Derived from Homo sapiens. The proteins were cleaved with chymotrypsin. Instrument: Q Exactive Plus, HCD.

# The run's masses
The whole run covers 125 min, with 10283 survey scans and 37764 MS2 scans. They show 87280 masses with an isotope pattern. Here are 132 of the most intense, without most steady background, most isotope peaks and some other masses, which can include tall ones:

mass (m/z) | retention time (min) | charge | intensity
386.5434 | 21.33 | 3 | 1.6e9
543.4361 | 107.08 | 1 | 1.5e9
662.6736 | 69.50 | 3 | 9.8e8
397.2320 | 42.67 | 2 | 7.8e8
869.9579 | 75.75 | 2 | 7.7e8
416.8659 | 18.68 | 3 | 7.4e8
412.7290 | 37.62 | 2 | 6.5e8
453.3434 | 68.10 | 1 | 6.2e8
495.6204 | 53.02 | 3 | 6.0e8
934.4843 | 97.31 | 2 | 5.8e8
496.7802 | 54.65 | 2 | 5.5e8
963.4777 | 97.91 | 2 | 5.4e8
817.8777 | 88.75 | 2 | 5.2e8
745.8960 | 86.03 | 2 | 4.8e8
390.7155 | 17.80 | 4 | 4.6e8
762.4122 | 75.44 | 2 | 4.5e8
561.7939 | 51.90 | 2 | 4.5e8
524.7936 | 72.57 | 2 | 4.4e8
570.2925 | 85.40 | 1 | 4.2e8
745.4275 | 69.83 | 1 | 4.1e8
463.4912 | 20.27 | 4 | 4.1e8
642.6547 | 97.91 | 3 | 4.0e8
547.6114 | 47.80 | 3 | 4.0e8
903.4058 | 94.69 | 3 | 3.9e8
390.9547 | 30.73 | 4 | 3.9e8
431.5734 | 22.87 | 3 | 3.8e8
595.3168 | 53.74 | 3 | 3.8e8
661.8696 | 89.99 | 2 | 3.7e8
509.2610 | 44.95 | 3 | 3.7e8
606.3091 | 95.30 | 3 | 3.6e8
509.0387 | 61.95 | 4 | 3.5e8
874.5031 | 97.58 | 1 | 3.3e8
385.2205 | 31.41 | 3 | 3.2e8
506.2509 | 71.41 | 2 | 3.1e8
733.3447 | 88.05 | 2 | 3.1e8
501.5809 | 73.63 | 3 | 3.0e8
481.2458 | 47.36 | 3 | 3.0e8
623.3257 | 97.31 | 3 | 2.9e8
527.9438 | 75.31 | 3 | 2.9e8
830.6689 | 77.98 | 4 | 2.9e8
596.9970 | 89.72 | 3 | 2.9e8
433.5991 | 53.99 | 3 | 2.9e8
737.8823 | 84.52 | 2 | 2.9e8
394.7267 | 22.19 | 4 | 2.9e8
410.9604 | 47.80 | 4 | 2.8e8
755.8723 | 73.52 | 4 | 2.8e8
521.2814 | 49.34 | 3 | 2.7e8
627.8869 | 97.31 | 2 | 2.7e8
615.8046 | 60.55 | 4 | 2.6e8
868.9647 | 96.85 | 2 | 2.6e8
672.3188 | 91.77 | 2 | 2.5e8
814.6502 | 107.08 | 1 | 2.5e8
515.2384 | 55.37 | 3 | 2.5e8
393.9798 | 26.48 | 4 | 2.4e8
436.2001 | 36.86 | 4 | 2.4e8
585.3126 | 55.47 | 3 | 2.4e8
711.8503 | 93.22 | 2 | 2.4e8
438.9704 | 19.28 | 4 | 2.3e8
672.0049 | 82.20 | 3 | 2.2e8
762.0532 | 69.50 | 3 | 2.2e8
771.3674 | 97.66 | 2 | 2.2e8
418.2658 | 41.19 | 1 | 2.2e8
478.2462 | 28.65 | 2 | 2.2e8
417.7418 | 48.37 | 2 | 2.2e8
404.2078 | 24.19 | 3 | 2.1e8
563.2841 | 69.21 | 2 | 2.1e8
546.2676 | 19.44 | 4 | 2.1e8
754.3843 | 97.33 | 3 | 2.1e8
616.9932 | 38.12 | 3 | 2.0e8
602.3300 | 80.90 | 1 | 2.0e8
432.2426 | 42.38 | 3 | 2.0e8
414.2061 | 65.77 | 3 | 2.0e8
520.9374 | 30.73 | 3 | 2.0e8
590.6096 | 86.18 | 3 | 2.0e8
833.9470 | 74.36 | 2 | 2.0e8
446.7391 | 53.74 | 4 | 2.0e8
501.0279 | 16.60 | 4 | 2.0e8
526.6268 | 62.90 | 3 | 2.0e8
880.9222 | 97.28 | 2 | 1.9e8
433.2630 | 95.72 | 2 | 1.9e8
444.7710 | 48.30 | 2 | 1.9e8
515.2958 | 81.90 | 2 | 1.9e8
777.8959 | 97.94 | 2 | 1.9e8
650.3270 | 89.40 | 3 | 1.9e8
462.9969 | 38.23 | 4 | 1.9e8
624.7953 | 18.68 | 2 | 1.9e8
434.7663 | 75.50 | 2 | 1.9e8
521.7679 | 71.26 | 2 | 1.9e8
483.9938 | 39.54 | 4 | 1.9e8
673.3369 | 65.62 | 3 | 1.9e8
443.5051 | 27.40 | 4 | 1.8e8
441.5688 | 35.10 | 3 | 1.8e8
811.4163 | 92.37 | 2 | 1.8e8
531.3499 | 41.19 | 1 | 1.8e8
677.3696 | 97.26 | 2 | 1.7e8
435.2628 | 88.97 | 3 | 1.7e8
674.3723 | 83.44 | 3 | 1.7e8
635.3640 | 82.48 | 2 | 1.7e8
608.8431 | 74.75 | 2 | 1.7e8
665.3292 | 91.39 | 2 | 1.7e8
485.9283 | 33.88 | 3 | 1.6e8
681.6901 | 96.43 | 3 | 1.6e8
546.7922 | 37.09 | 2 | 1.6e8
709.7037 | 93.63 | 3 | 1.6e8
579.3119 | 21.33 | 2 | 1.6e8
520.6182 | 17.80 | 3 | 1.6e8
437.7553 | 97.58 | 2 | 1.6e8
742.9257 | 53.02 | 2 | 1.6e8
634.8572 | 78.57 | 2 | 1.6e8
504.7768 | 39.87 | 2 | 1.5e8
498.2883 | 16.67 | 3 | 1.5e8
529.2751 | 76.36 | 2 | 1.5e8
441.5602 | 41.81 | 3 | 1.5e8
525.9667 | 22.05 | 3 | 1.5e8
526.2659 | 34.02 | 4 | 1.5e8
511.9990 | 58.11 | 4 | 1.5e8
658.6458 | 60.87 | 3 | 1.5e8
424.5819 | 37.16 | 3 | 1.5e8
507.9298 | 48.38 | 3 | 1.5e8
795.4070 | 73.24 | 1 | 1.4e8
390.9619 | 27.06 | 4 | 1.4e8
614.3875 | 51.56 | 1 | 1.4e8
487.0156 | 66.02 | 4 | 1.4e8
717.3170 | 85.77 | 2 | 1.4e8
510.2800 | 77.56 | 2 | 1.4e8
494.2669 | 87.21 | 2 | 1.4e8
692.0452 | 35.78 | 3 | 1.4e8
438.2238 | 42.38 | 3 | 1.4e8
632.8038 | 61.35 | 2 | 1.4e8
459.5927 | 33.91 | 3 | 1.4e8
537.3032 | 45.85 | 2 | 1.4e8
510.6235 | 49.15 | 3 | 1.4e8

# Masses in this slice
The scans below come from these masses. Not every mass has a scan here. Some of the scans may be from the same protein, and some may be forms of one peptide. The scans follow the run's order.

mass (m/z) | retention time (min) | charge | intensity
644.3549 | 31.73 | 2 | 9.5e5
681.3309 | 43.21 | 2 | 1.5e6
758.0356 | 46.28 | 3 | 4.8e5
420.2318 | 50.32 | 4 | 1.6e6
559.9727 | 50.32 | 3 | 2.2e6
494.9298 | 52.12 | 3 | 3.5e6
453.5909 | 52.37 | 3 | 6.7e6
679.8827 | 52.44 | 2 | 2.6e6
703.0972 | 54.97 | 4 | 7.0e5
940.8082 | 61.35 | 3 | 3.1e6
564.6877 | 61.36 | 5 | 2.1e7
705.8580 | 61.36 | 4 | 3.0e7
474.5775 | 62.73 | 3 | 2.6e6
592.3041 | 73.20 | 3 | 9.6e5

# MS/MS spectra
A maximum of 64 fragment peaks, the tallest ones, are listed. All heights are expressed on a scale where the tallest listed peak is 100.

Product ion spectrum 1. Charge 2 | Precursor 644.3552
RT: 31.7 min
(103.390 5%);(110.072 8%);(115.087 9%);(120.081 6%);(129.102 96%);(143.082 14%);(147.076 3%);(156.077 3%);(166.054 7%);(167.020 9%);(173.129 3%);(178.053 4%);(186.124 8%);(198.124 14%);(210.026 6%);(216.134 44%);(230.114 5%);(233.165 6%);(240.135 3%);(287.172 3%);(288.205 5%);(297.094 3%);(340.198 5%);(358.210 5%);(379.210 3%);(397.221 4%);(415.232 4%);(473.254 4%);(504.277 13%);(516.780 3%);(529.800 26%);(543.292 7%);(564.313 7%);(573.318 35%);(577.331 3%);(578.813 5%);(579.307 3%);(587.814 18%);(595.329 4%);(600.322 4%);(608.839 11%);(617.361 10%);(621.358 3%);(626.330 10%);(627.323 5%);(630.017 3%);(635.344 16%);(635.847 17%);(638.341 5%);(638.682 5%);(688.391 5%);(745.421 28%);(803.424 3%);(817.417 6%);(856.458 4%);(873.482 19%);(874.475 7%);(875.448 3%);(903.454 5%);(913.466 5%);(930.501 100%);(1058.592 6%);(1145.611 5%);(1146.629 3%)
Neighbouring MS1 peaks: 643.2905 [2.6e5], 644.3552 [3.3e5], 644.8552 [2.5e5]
Fragment matches: a2 115.09, b2 143.08, internal KG 186.12, internal SK-H2O 198.12, internal SK 216.13, b3 230.11, internal ASK 287.17, y2 288.21, b4-H2O 340.20, b4 358.21, b5-H2O 397.22, b5 415.23, y4 504.28, y10++ 529.80, b6 543.29, y11-H2O++ 564.31, y11++ 573.32, b12++ 578.81, b7 600.32, y12++ 608.84, y5 617.36, p-H2O++ 635.34, p-NH3++ 635.85, y6 688.39, y7 745.42, y8-NH3 856.46, y8 873.48, y9-NH3 913.47, y9 930.50, y10 1058.59, y11 1145.61
Best candidate: AASKGQGALSERL
Match probability: 0.99
Also possible: none close

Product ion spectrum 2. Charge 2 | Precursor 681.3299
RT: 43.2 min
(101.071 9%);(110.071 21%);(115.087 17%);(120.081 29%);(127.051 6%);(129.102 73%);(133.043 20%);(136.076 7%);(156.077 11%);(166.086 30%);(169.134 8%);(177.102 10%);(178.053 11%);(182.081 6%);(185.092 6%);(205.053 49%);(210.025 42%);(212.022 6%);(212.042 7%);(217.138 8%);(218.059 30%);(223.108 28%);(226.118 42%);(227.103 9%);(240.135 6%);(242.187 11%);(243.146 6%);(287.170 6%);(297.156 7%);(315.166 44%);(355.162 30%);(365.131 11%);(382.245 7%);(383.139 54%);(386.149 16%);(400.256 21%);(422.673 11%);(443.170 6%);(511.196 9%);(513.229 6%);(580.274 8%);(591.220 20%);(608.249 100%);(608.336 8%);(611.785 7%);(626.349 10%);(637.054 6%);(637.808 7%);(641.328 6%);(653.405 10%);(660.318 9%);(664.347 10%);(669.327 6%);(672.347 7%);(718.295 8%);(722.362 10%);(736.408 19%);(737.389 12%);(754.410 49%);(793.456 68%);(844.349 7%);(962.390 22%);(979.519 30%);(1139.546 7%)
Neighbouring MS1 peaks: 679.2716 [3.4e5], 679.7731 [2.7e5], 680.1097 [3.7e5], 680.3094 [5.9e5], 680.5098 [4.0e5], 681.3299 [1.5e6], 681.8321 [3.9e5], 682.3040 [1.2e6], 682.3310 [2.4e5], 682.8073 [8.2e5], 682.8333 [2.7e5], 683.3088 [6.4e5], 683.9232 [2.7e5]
Fragment matches: imm. Q 101.07, imm. F 120.08, imm. C(cam) 133.04, y1 166.09, y2 223.11, b2 242.19, internal KGT 287.17, internal PEQ 355.16, b4-H2O 382.25, y3 383.14, internal PQC(cam) 386.15, b4 400.26, internal PQC(cam)G 443.17, y4 511.20, internal PEQPQ 580.27, y5-NH3 591.22, y5 608.25, b6-H2O 608.34, b6 626.35, b7-NH3 737.39, b7 754.41, b9 979.52, b10 1139.55
Best candidate: LKGTPEQPQC(cam)GF
Match probability: 0.99
Also possible: none close

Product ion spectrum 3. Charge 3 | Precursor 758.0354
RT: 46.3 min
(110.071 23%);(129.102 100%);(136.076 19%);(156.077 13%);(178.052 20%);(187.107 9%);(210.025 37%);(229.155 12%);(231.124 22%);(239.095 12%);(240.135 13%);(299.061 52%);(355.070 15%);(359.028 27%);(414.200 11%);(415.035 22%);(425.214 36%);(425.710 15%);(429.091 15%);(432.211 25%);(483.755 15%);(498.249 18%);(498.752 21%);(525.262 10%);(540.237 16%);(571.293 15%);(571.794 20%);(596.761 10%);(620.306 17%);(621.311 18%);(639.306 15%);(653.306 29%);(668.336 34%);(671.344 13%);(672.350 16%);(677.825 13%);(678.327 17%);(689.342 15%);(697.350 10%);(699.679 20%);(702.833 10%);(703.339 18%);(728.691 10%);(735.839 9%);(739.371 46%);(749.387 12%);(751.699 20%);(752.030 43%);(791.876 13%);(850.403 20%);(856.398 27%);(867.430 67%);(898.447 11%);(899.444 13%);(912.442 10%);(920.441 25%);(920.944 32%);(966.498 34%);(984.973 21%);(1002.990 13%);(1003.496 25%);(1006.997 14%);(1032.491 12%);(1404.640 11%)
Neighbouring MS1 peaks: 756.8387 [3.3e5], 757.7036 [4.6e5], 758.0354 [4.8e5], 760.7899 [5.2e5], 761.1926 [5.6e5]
Fragment matches: imm. Y 136.08, b4-H2O 414.20, y3 425.21, y7-NH3++ 425.71, b4 432.21, y8++ 483.76, y4 540.24, b10++ 596.76, y10++ 620.31, b11++ 653.31, y5 668.34, b6-H2O 671.34, b6-H2O 13C 672.35, y11++ 677.83, y11++ 13C 678.33, b6 689.34, y17+++ 699.68, b12++ 702.83, b12++ 13C 703.34, y18+++ 728.69, y6 739.37, p-H2O+++ 751.70, p-NH3+++ 752.03, y13++ 791.88, y7-NH3 850.40, y14++ 856.40, y7 867.43, b8-H2O 899.44, y15++ 920.44, y15++ 13C 920.94, y8 966.50, y16++ 984.97, b9 1032.49, b12 1404.64
Best candidate: SSKEKEIDDC(cam)LVQAKDRSY isolated at M+1
Match probability: 0.99
Also possible: none close

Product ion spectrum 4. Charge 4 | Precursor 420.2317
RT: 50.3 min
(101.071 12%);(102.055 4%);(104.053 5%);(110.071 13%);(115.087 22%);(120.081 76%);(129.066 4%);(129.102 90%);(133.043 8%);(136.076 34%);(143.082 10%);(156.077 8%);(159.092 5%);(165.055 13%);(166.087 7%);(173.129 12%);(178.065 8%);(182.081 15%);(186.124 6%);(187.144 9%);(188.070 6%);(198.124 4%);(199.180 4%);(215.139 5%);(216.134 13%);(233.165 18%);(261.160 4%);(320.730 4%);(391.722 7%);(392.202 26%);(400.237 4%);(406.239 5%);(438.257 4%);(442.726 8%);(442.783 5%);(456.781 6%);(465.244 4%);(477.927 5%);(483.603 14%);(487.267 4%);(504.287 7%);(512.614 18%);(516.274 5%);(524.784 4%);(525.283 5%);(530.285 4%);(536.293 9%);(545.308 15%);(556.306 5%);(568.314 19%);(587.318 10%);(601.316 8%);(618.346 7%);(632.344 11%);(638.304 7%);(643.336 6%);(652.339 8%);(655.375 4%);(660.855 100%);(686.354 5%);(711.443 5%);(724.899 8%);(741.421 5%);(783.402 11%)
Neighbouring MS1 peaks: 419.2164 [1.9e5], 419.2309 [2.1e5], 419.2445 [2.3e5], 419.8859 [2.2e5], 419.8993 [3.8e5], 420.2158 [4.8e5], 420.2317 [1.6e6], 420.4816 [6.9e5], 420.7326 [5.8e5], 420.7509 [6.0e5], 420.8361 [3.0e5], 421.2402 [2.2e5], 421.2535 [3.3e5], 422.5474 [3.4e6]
Fragment matches: imm. Q 101.07, imm. E 102.06, a2 115.09, imm. F 120.08, b2 143.08, y1 166.09, y13+++ 483.60, y8++ 504.29, y14+++ 512.61, b6-H2O 525.28, y15+++ 536.29, y10++ 568.31, y11++ 632.34, y12-NH3++ 652.34, y12++ 660.86, y13++ 724.90
Best candidate: AASKGQGALSERLRSF
Match probability: 0.99
Also possible: none close

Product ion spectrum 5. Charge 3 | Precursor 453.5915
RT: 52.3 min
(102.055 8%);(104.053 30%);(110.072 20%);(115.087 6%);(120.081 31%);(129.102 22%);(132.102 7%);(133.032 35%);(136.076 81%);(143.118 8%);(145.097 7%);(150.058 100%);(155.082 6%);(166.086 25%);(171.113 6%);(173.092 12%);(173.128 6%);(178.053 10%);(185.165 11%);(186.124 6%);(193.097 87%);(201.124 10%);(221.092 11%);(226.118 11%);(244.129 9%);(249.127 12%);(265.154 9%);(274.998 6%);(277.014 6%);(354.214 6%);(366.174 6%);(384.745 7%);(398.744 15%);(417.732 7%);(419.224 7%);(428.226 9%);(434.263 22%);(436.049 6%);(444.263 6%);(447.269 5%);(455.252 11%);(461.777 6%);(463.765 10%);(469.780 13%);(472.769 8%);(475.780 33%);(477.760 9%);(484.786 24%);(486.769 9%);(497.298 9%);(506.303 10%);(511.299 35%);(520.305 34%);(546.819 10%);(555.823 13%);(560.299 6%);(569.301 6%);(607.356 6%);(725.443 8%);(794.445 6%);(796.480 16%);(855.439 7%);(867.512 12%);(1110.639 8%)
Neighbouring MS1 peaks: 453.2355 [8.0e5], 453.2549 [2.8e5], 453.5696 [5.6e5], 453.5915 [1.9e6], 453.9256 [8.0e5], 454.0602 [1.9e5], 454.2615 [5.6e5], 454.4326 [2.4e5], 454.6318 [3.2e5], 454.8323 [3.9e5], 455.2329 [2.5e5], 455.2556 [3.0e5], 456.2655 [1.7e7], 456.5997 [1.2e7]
Fragment matches: imm. M 104.05, y1 150.06, b2 186.12, internal AAT-H2O 226.12, internal AAT 244.13, y2 249.13, b8++ 398.74, b9++ 434.26, b10-H2O++ 475.78, b10++ 484.79, b11-H2O++ 511.30, b11++ 520.31, b12-H2O++ 546.82, b12++ 555.82, b7 725.44, b8 796.48, b9 867.51, b12 1110.64
Best candidate: GKRGLNVAATAAVM
Match probability: 0.99
Also possible: none close

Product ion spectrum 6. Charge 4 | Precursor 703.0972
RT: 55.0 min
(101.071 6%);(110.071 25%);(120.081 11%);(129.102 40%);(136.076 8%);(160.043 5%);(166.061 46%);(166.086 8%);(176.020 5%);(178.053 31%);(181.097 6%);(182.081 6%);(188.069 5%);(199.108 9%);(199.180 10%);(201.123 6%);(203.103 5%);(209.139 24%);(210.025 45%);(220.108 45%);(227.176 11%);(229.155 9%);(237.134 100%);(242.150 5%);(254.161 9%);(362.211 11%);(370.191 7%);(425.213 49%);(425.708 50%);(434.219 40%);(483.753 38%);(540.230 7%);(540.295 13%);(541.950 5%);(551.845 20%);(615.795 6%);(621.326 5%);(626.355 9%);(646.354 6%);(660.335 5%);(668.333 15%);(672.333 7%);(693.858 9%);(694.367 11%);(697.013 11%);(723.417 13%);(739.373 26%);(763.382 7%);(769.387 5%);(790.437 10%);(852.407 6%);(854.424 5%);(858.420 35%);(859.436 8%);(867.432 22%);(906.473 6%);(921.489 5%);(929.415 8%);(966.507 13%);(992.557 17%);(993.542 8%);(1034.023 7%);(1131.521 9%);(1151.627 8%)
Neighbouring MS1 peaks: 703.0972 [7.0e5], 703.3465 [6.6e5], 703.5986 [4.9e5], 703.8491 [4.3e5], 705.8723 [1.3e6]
Fragment matches: imm. Q 101.07, imm. H 110.07, imm. Y 136.08, internal PT-H2O 181.10, y1 182.08, internal PT 199.11, internal LS 201.12, a2 209.14, b2 237.13, y6++ 370.19, y3 425.21, y7-NH3++ 425.71, y7++ 434.22, y8++ 483.75, y9++ 540.30, y10++ 615.80, y5 668.33, y6 739.37, y22+++ 858.42, y7 867.43, y8 966.51, y19++ 1131.52
Best candidate: VHPTLSSKEKEIDDC(triox)LVQAKDRSY
Match probability: 0.35
Also possible: none close

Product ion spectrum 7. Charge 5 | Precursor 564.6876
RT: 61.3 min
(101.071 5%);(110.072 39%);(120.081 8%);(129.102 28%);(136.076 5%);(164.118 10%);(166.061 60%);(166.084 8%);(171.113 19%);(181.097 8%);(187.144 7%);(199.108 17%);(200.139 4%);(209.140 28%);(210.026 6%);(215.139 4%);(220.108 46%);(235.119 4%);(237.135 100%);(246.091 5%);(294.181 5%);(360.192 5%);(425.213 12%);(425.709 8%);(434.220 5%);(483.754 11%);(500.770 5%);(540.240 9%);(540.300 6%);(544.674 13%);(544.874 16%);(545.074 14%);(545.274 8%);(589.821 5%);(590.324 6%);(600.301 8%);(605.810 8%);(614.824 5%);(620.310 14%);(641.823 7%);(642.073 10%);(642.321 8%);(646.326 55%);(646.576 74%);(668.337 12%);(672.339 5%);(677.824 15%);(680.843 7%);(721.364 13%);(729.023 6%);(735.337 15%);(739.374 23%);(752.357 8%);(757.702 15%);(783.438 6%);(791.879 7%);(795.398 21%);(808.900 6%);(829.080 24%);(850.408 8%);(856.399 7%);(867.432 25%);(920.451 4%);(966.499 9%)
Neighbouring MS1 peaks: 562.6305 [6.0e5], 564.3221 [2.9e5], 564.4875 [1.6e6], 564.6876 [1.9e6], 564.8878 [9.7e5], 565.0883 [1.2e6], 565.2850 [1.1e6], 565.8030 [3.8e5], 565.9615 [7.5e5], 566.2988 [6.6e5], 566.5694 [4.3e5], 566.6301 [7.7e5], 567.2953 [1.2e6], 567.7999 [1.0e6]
Fragment matches: imm. Q 101.07, imm. H 110.07, imm. Y 136.08, internal PT-CO 171.11, internal PT-H2O 181.10, internal TL-CO 187.14, internal PT 199.11, internal AK 200.14, a2 209.14, internal TL 215.14, internal HP 235.12, b2 237.14, y3 425.21, y7-NH3++ 425.71, y7++ 434.22, y8++ 483.75, y4 540.24, y9++ 540.30, y23^5 544.67, y23^5 13C 544.87, y23^5 13C2 545.07, y23^5 13C3 545.27, y10++ 620.31, y5 668.34, y11++ 677.82, y6-H2O 721.36, y12++ 735.34, y6 739.37, y19+++ 757.70, y13++ 791.88, y20+++ 795.40, y21+++ 829.08, y7-NH3 850.41, y14++ 856.40, y7 867.43, y15++ 920.45, y8 966.50
Best candidate: VHPTLSSKEKEIDDC(cam)LVQAKDRSY isolated at M+1
Match probability: 0.99
Also possible: none close

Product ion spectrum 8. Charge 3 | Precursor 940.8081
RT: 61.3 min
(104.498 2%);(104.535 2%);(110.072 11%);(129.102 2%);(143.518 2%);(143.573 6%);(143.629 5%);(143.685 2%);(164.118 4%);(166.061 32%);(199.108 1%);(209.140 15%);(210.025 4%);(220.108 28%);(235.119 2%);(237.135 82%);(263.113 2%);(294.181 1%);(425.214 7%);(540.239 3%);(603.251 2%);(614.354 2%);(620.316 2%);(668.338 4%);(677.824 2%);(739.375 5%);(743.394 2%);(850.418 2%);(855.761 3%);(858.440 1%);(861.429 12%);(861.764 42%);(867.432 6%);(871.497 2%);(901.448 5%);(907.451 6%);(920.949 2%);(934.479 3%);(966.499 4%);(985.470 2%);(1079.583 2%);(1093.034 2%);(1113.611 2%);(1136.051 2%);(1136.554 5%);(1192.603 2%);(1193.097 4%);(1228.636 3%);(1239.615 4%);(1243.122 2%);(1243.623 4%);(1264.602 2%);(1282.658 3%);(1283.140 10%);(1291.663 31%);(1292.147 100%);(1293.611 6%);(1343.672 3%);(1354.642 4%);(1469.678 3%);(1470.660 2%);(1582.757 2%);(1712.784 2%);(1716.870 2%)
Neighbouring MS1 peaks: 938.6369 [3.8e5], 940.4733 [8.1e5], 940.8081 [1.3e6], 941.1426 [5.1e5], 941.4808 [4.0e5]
Fragment matches: imm. H 110.07, internal PT 199.11, a2 209.14, internal HP 235.12, b2 237.14, y3 425.21, y4 540.24, internal PTLSSK 614.35, y10++ 620.32, y5 668.34, y11++ 677.82, y6 739.38, y22+++ 861.43, y22+++ 13C 861.76, y7 867.43, y8 966.50, y9 1079.58, y19++ 1136.05, y19++ 13C 1136.55, y20++ 1192.60, y20++ 13C 1193.10, y10 1239.62, y21++ 1243.12, y21++ 13C 1243.62, y22-NH3++ 1283.14, y11 1354.64, y12 1469.68, y13 1582.76
Best candidate: VHPTLSSKEKEIDDC(cam)LVQAKDRSY isolated at M+2
Match probability: 0.99
Also possible: none close

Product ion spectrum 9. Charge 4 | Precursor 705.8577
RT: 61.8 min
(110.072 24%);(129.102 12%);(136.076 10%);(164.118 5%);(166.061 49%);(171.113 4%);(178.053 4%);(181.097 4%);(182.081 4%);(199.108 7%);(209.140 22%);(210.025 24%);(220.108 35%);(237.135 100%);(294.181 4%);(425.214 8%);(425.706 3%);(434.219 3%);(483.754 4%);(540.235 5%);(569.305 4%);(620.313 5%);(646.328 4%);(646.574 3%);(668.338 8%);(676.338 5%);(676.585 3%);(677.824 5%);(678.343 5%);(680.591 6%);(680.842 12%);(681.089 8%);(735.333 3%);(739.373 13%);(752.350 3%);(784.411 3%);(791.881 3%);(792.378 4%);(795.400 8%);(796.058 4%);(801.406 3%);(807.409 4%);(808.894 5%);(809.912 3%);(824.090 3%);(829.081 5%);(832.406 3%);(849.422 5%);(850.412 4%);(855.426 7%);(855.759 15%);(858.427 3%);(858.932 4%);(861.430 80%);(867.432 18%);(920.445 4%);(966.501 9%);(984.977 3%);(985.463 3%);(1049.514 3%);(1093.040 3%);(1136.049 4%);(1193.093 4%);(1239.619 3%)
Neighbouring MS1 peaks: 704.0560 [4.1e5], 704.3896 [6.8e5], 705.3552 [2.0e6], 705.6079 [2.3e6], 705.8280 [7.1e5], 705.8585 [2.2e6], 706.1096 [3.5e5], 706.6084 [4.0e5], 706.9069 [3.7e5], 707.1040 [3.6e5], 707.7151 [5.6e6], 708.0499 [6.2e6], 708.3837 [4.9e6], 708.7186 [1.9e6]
Fragment matches: imm. H 110.07, imm. Y 136.08, internal PT-CO 171.11, internal PT-H2O 181.10, y1 182.08, internal PT 199.11, a2 209.14, b2 237.14, y3 425.21, y7-NH3++ 425.71, y7++ 434.22, y8++ 483.75, y10++ 620.31, y22++++ 646.33, y22++++ 13C 646.57, y5 668.34, y11++ 677.82, y23++++ 680.59, y23++++ 13C 680.84, y23++++ 13C2 681.09, y12++ 735.33, y6 739.37, y13++ 791.88, y13++ 13C 792.38, y20+++ 795.40, y21+++ 829.08, y7-H2O 849.42, y7-NH3 850.41, y22+++ 861.43, y7 867.43, y15++ 920.45, y8 966.50, y16++ 984.98, y19++ 1136.05, y10 1239.62
Best candidate: VHPTLSSKEKEIDDC(cam)LVQAKDRSY isolated at M+2
Match probability: 0.99
Also possible: none close

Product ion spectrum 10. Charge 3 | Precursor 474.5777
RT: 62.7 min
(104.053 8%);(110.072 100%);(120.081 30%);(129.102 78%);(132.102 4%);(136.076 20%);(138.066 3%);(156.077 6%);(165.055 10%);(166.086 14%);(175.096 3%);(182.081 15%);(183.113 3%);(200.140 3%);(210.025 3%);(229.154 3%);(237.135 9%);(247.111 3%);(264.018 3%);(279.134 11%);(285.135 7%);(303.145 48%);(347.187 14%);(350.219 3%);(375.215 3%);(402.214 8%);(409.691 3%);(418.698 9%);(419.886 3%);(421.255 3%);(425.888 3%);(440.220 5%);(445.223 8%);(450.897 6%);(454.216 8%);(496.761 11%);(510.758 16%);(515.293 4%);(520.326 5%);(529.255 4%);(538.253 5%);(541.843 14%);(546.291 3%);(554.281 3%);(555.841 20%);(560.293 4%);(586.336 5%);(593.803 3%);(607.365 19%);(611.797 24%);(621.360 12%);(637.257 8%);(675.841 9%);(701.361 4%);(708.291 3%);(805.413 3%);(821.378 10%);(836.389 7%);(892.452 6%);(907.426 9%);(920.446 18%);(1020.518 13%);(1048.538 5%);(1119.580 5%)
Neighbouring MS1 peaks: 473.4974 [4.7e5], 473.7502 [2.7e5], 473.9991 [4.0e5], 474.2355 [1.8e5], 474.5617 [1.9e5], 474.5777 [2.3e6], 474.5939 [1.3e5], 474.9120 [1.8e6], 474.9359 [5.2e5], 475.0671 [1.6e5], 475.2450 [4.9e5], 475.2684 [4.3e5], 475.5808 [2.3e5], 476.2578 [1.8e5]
Fragment matches: imm. H 110.07, imm. F 120.08, imm. Y 136.08, y1 166.09, b2-NH3 183.11, b2 200.14, internal VH 237.14, y2-H2O 285.14, y2 303.15, internal LVH 350.22, y3 402.21, b7-H2O++ 409.69, b7++ 418.70, internal ALVH 421.26, y11+++ 450.90, b8++ 454.22, b9++ 510.76, y4 515.29, y9++ 554.28, b10++ 560.29, y5 586.34, y10++ 611.80, y11++ 675.84, y6 701.36, b7 836.39, b8 907.43, b9 1020.52, b10 1119.58
Best candidate: AKDRSYDALVHF
Match probability: 0.99
Also possible: none close

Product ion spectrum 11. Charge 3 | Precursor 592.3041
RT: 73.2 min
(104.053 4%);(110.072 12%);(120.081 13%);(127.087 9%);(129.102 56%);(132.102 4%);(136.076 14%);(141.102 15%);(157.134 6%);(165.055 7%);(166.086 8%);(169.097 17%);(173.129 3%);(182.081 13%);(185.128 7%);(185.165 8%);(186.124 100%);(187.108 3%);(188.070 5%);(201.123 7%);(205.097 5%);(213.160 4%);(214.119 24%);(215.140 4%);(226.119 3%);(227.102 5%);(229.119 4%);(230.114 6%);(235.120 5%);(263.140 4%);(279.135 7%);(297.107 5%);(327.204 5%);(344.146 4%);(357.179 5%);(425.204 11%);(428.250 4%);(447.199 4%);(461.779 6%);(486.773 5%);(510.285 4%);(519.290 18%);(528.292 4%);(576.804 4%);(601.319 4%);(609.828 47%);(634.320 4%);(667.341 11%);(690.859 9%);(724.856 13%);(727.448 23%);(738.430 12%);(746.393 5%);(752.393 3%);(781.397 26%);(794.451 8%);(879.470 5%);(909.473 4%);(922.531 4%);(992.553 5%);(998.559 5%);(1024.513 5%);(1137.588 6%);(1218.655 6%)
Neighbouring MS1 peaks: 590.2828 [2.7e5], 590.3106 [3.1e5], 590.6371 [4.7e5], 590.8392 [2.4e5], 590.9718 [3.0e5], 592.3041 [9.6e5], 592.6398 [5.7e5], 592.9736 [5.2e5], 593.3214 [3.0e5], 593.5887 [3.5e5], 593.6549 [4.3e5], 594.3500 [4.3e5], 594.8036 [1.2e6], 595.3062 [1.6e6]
Fragment matches: imm. Y 136.08, y1 182.08, internal VL-CO 185.17, a2 186.12, internal LD-CO 201.12, internal VL 213.16, b2 214.12, internal PE 227.10, internal LD 229.12, y2 297.11, b3 327.20, internal LDD 344.15, y3 425.20, y10-NH3++ 601.32, y10++ 609.83, y11++ 667.34, y12++ 724.86, y13++ 781.40, y7 879.47, y8 992.55, y10 1218.66
Best candidate: NVLDDPELRQGIKDY
Match probability: 0.99
Also possible: none close

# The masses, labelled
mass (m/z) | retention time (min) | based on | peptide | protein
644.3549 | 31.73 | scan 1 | AASKGQGALSERL | REEP1
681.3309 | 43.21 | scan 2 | LKGTPEQPQC(cam)GF | GLRX5
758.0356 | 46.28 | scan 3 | SSKEKEIDDC(cam)LVQAKDRSY isolated at M+1 | REEP1
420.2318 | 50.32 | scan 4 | AASKGQGALSERLRSF | REEP1
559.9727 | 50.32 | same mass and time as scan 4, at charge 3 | AASKGQGALSERLRSF | REEP1
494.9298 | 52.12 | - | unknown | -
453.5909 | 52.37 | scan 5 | GKRGLNVAATAAVM | REEP1
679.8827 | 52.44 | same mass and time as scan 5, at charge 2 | GKRGLNVAATAAVM | REEP1
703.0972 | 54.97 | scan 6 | VHPTLSSKEKEIDDC(triox)LVQAKDRSY (only a guess) | REEP1, if the peptide is right
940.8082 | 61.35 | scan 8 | VHPTLSSKEKEIDDC(cam)LVQAKDRSY isolated at M+2 | REEP1
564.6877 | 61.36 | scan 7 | VHPTLSSKEKEIDDC(cam)LVQAKDRSY isolated at M+1 | REEP1
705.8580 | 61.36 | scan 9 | VHPTLSSKEKEIDDC(cam)LVQAKDRSY isolated at M+2 | REEP1
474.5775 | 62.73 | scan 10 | AKDRSYDALVHF | REEP1
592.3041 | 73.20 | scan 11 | NVLDDPELRQGIKDY | GLRX5

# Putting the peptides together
- Scans 1, 3, 4, 5, 7, 8, 9 and 10: 6 peptides of Receptor expression-enhancing protein 1 (REEP1, Q9H902). These scans cover residues 92-151 of its 201 residues. Scan 6 may belong here too.
- Scans 2 and 11: 2 peptides of Glutaredoxin-related protein 5, mitochondrial (GLRX5, Q86SX6). These scans cover residues 58-69 and 89-103 of its 157 residues.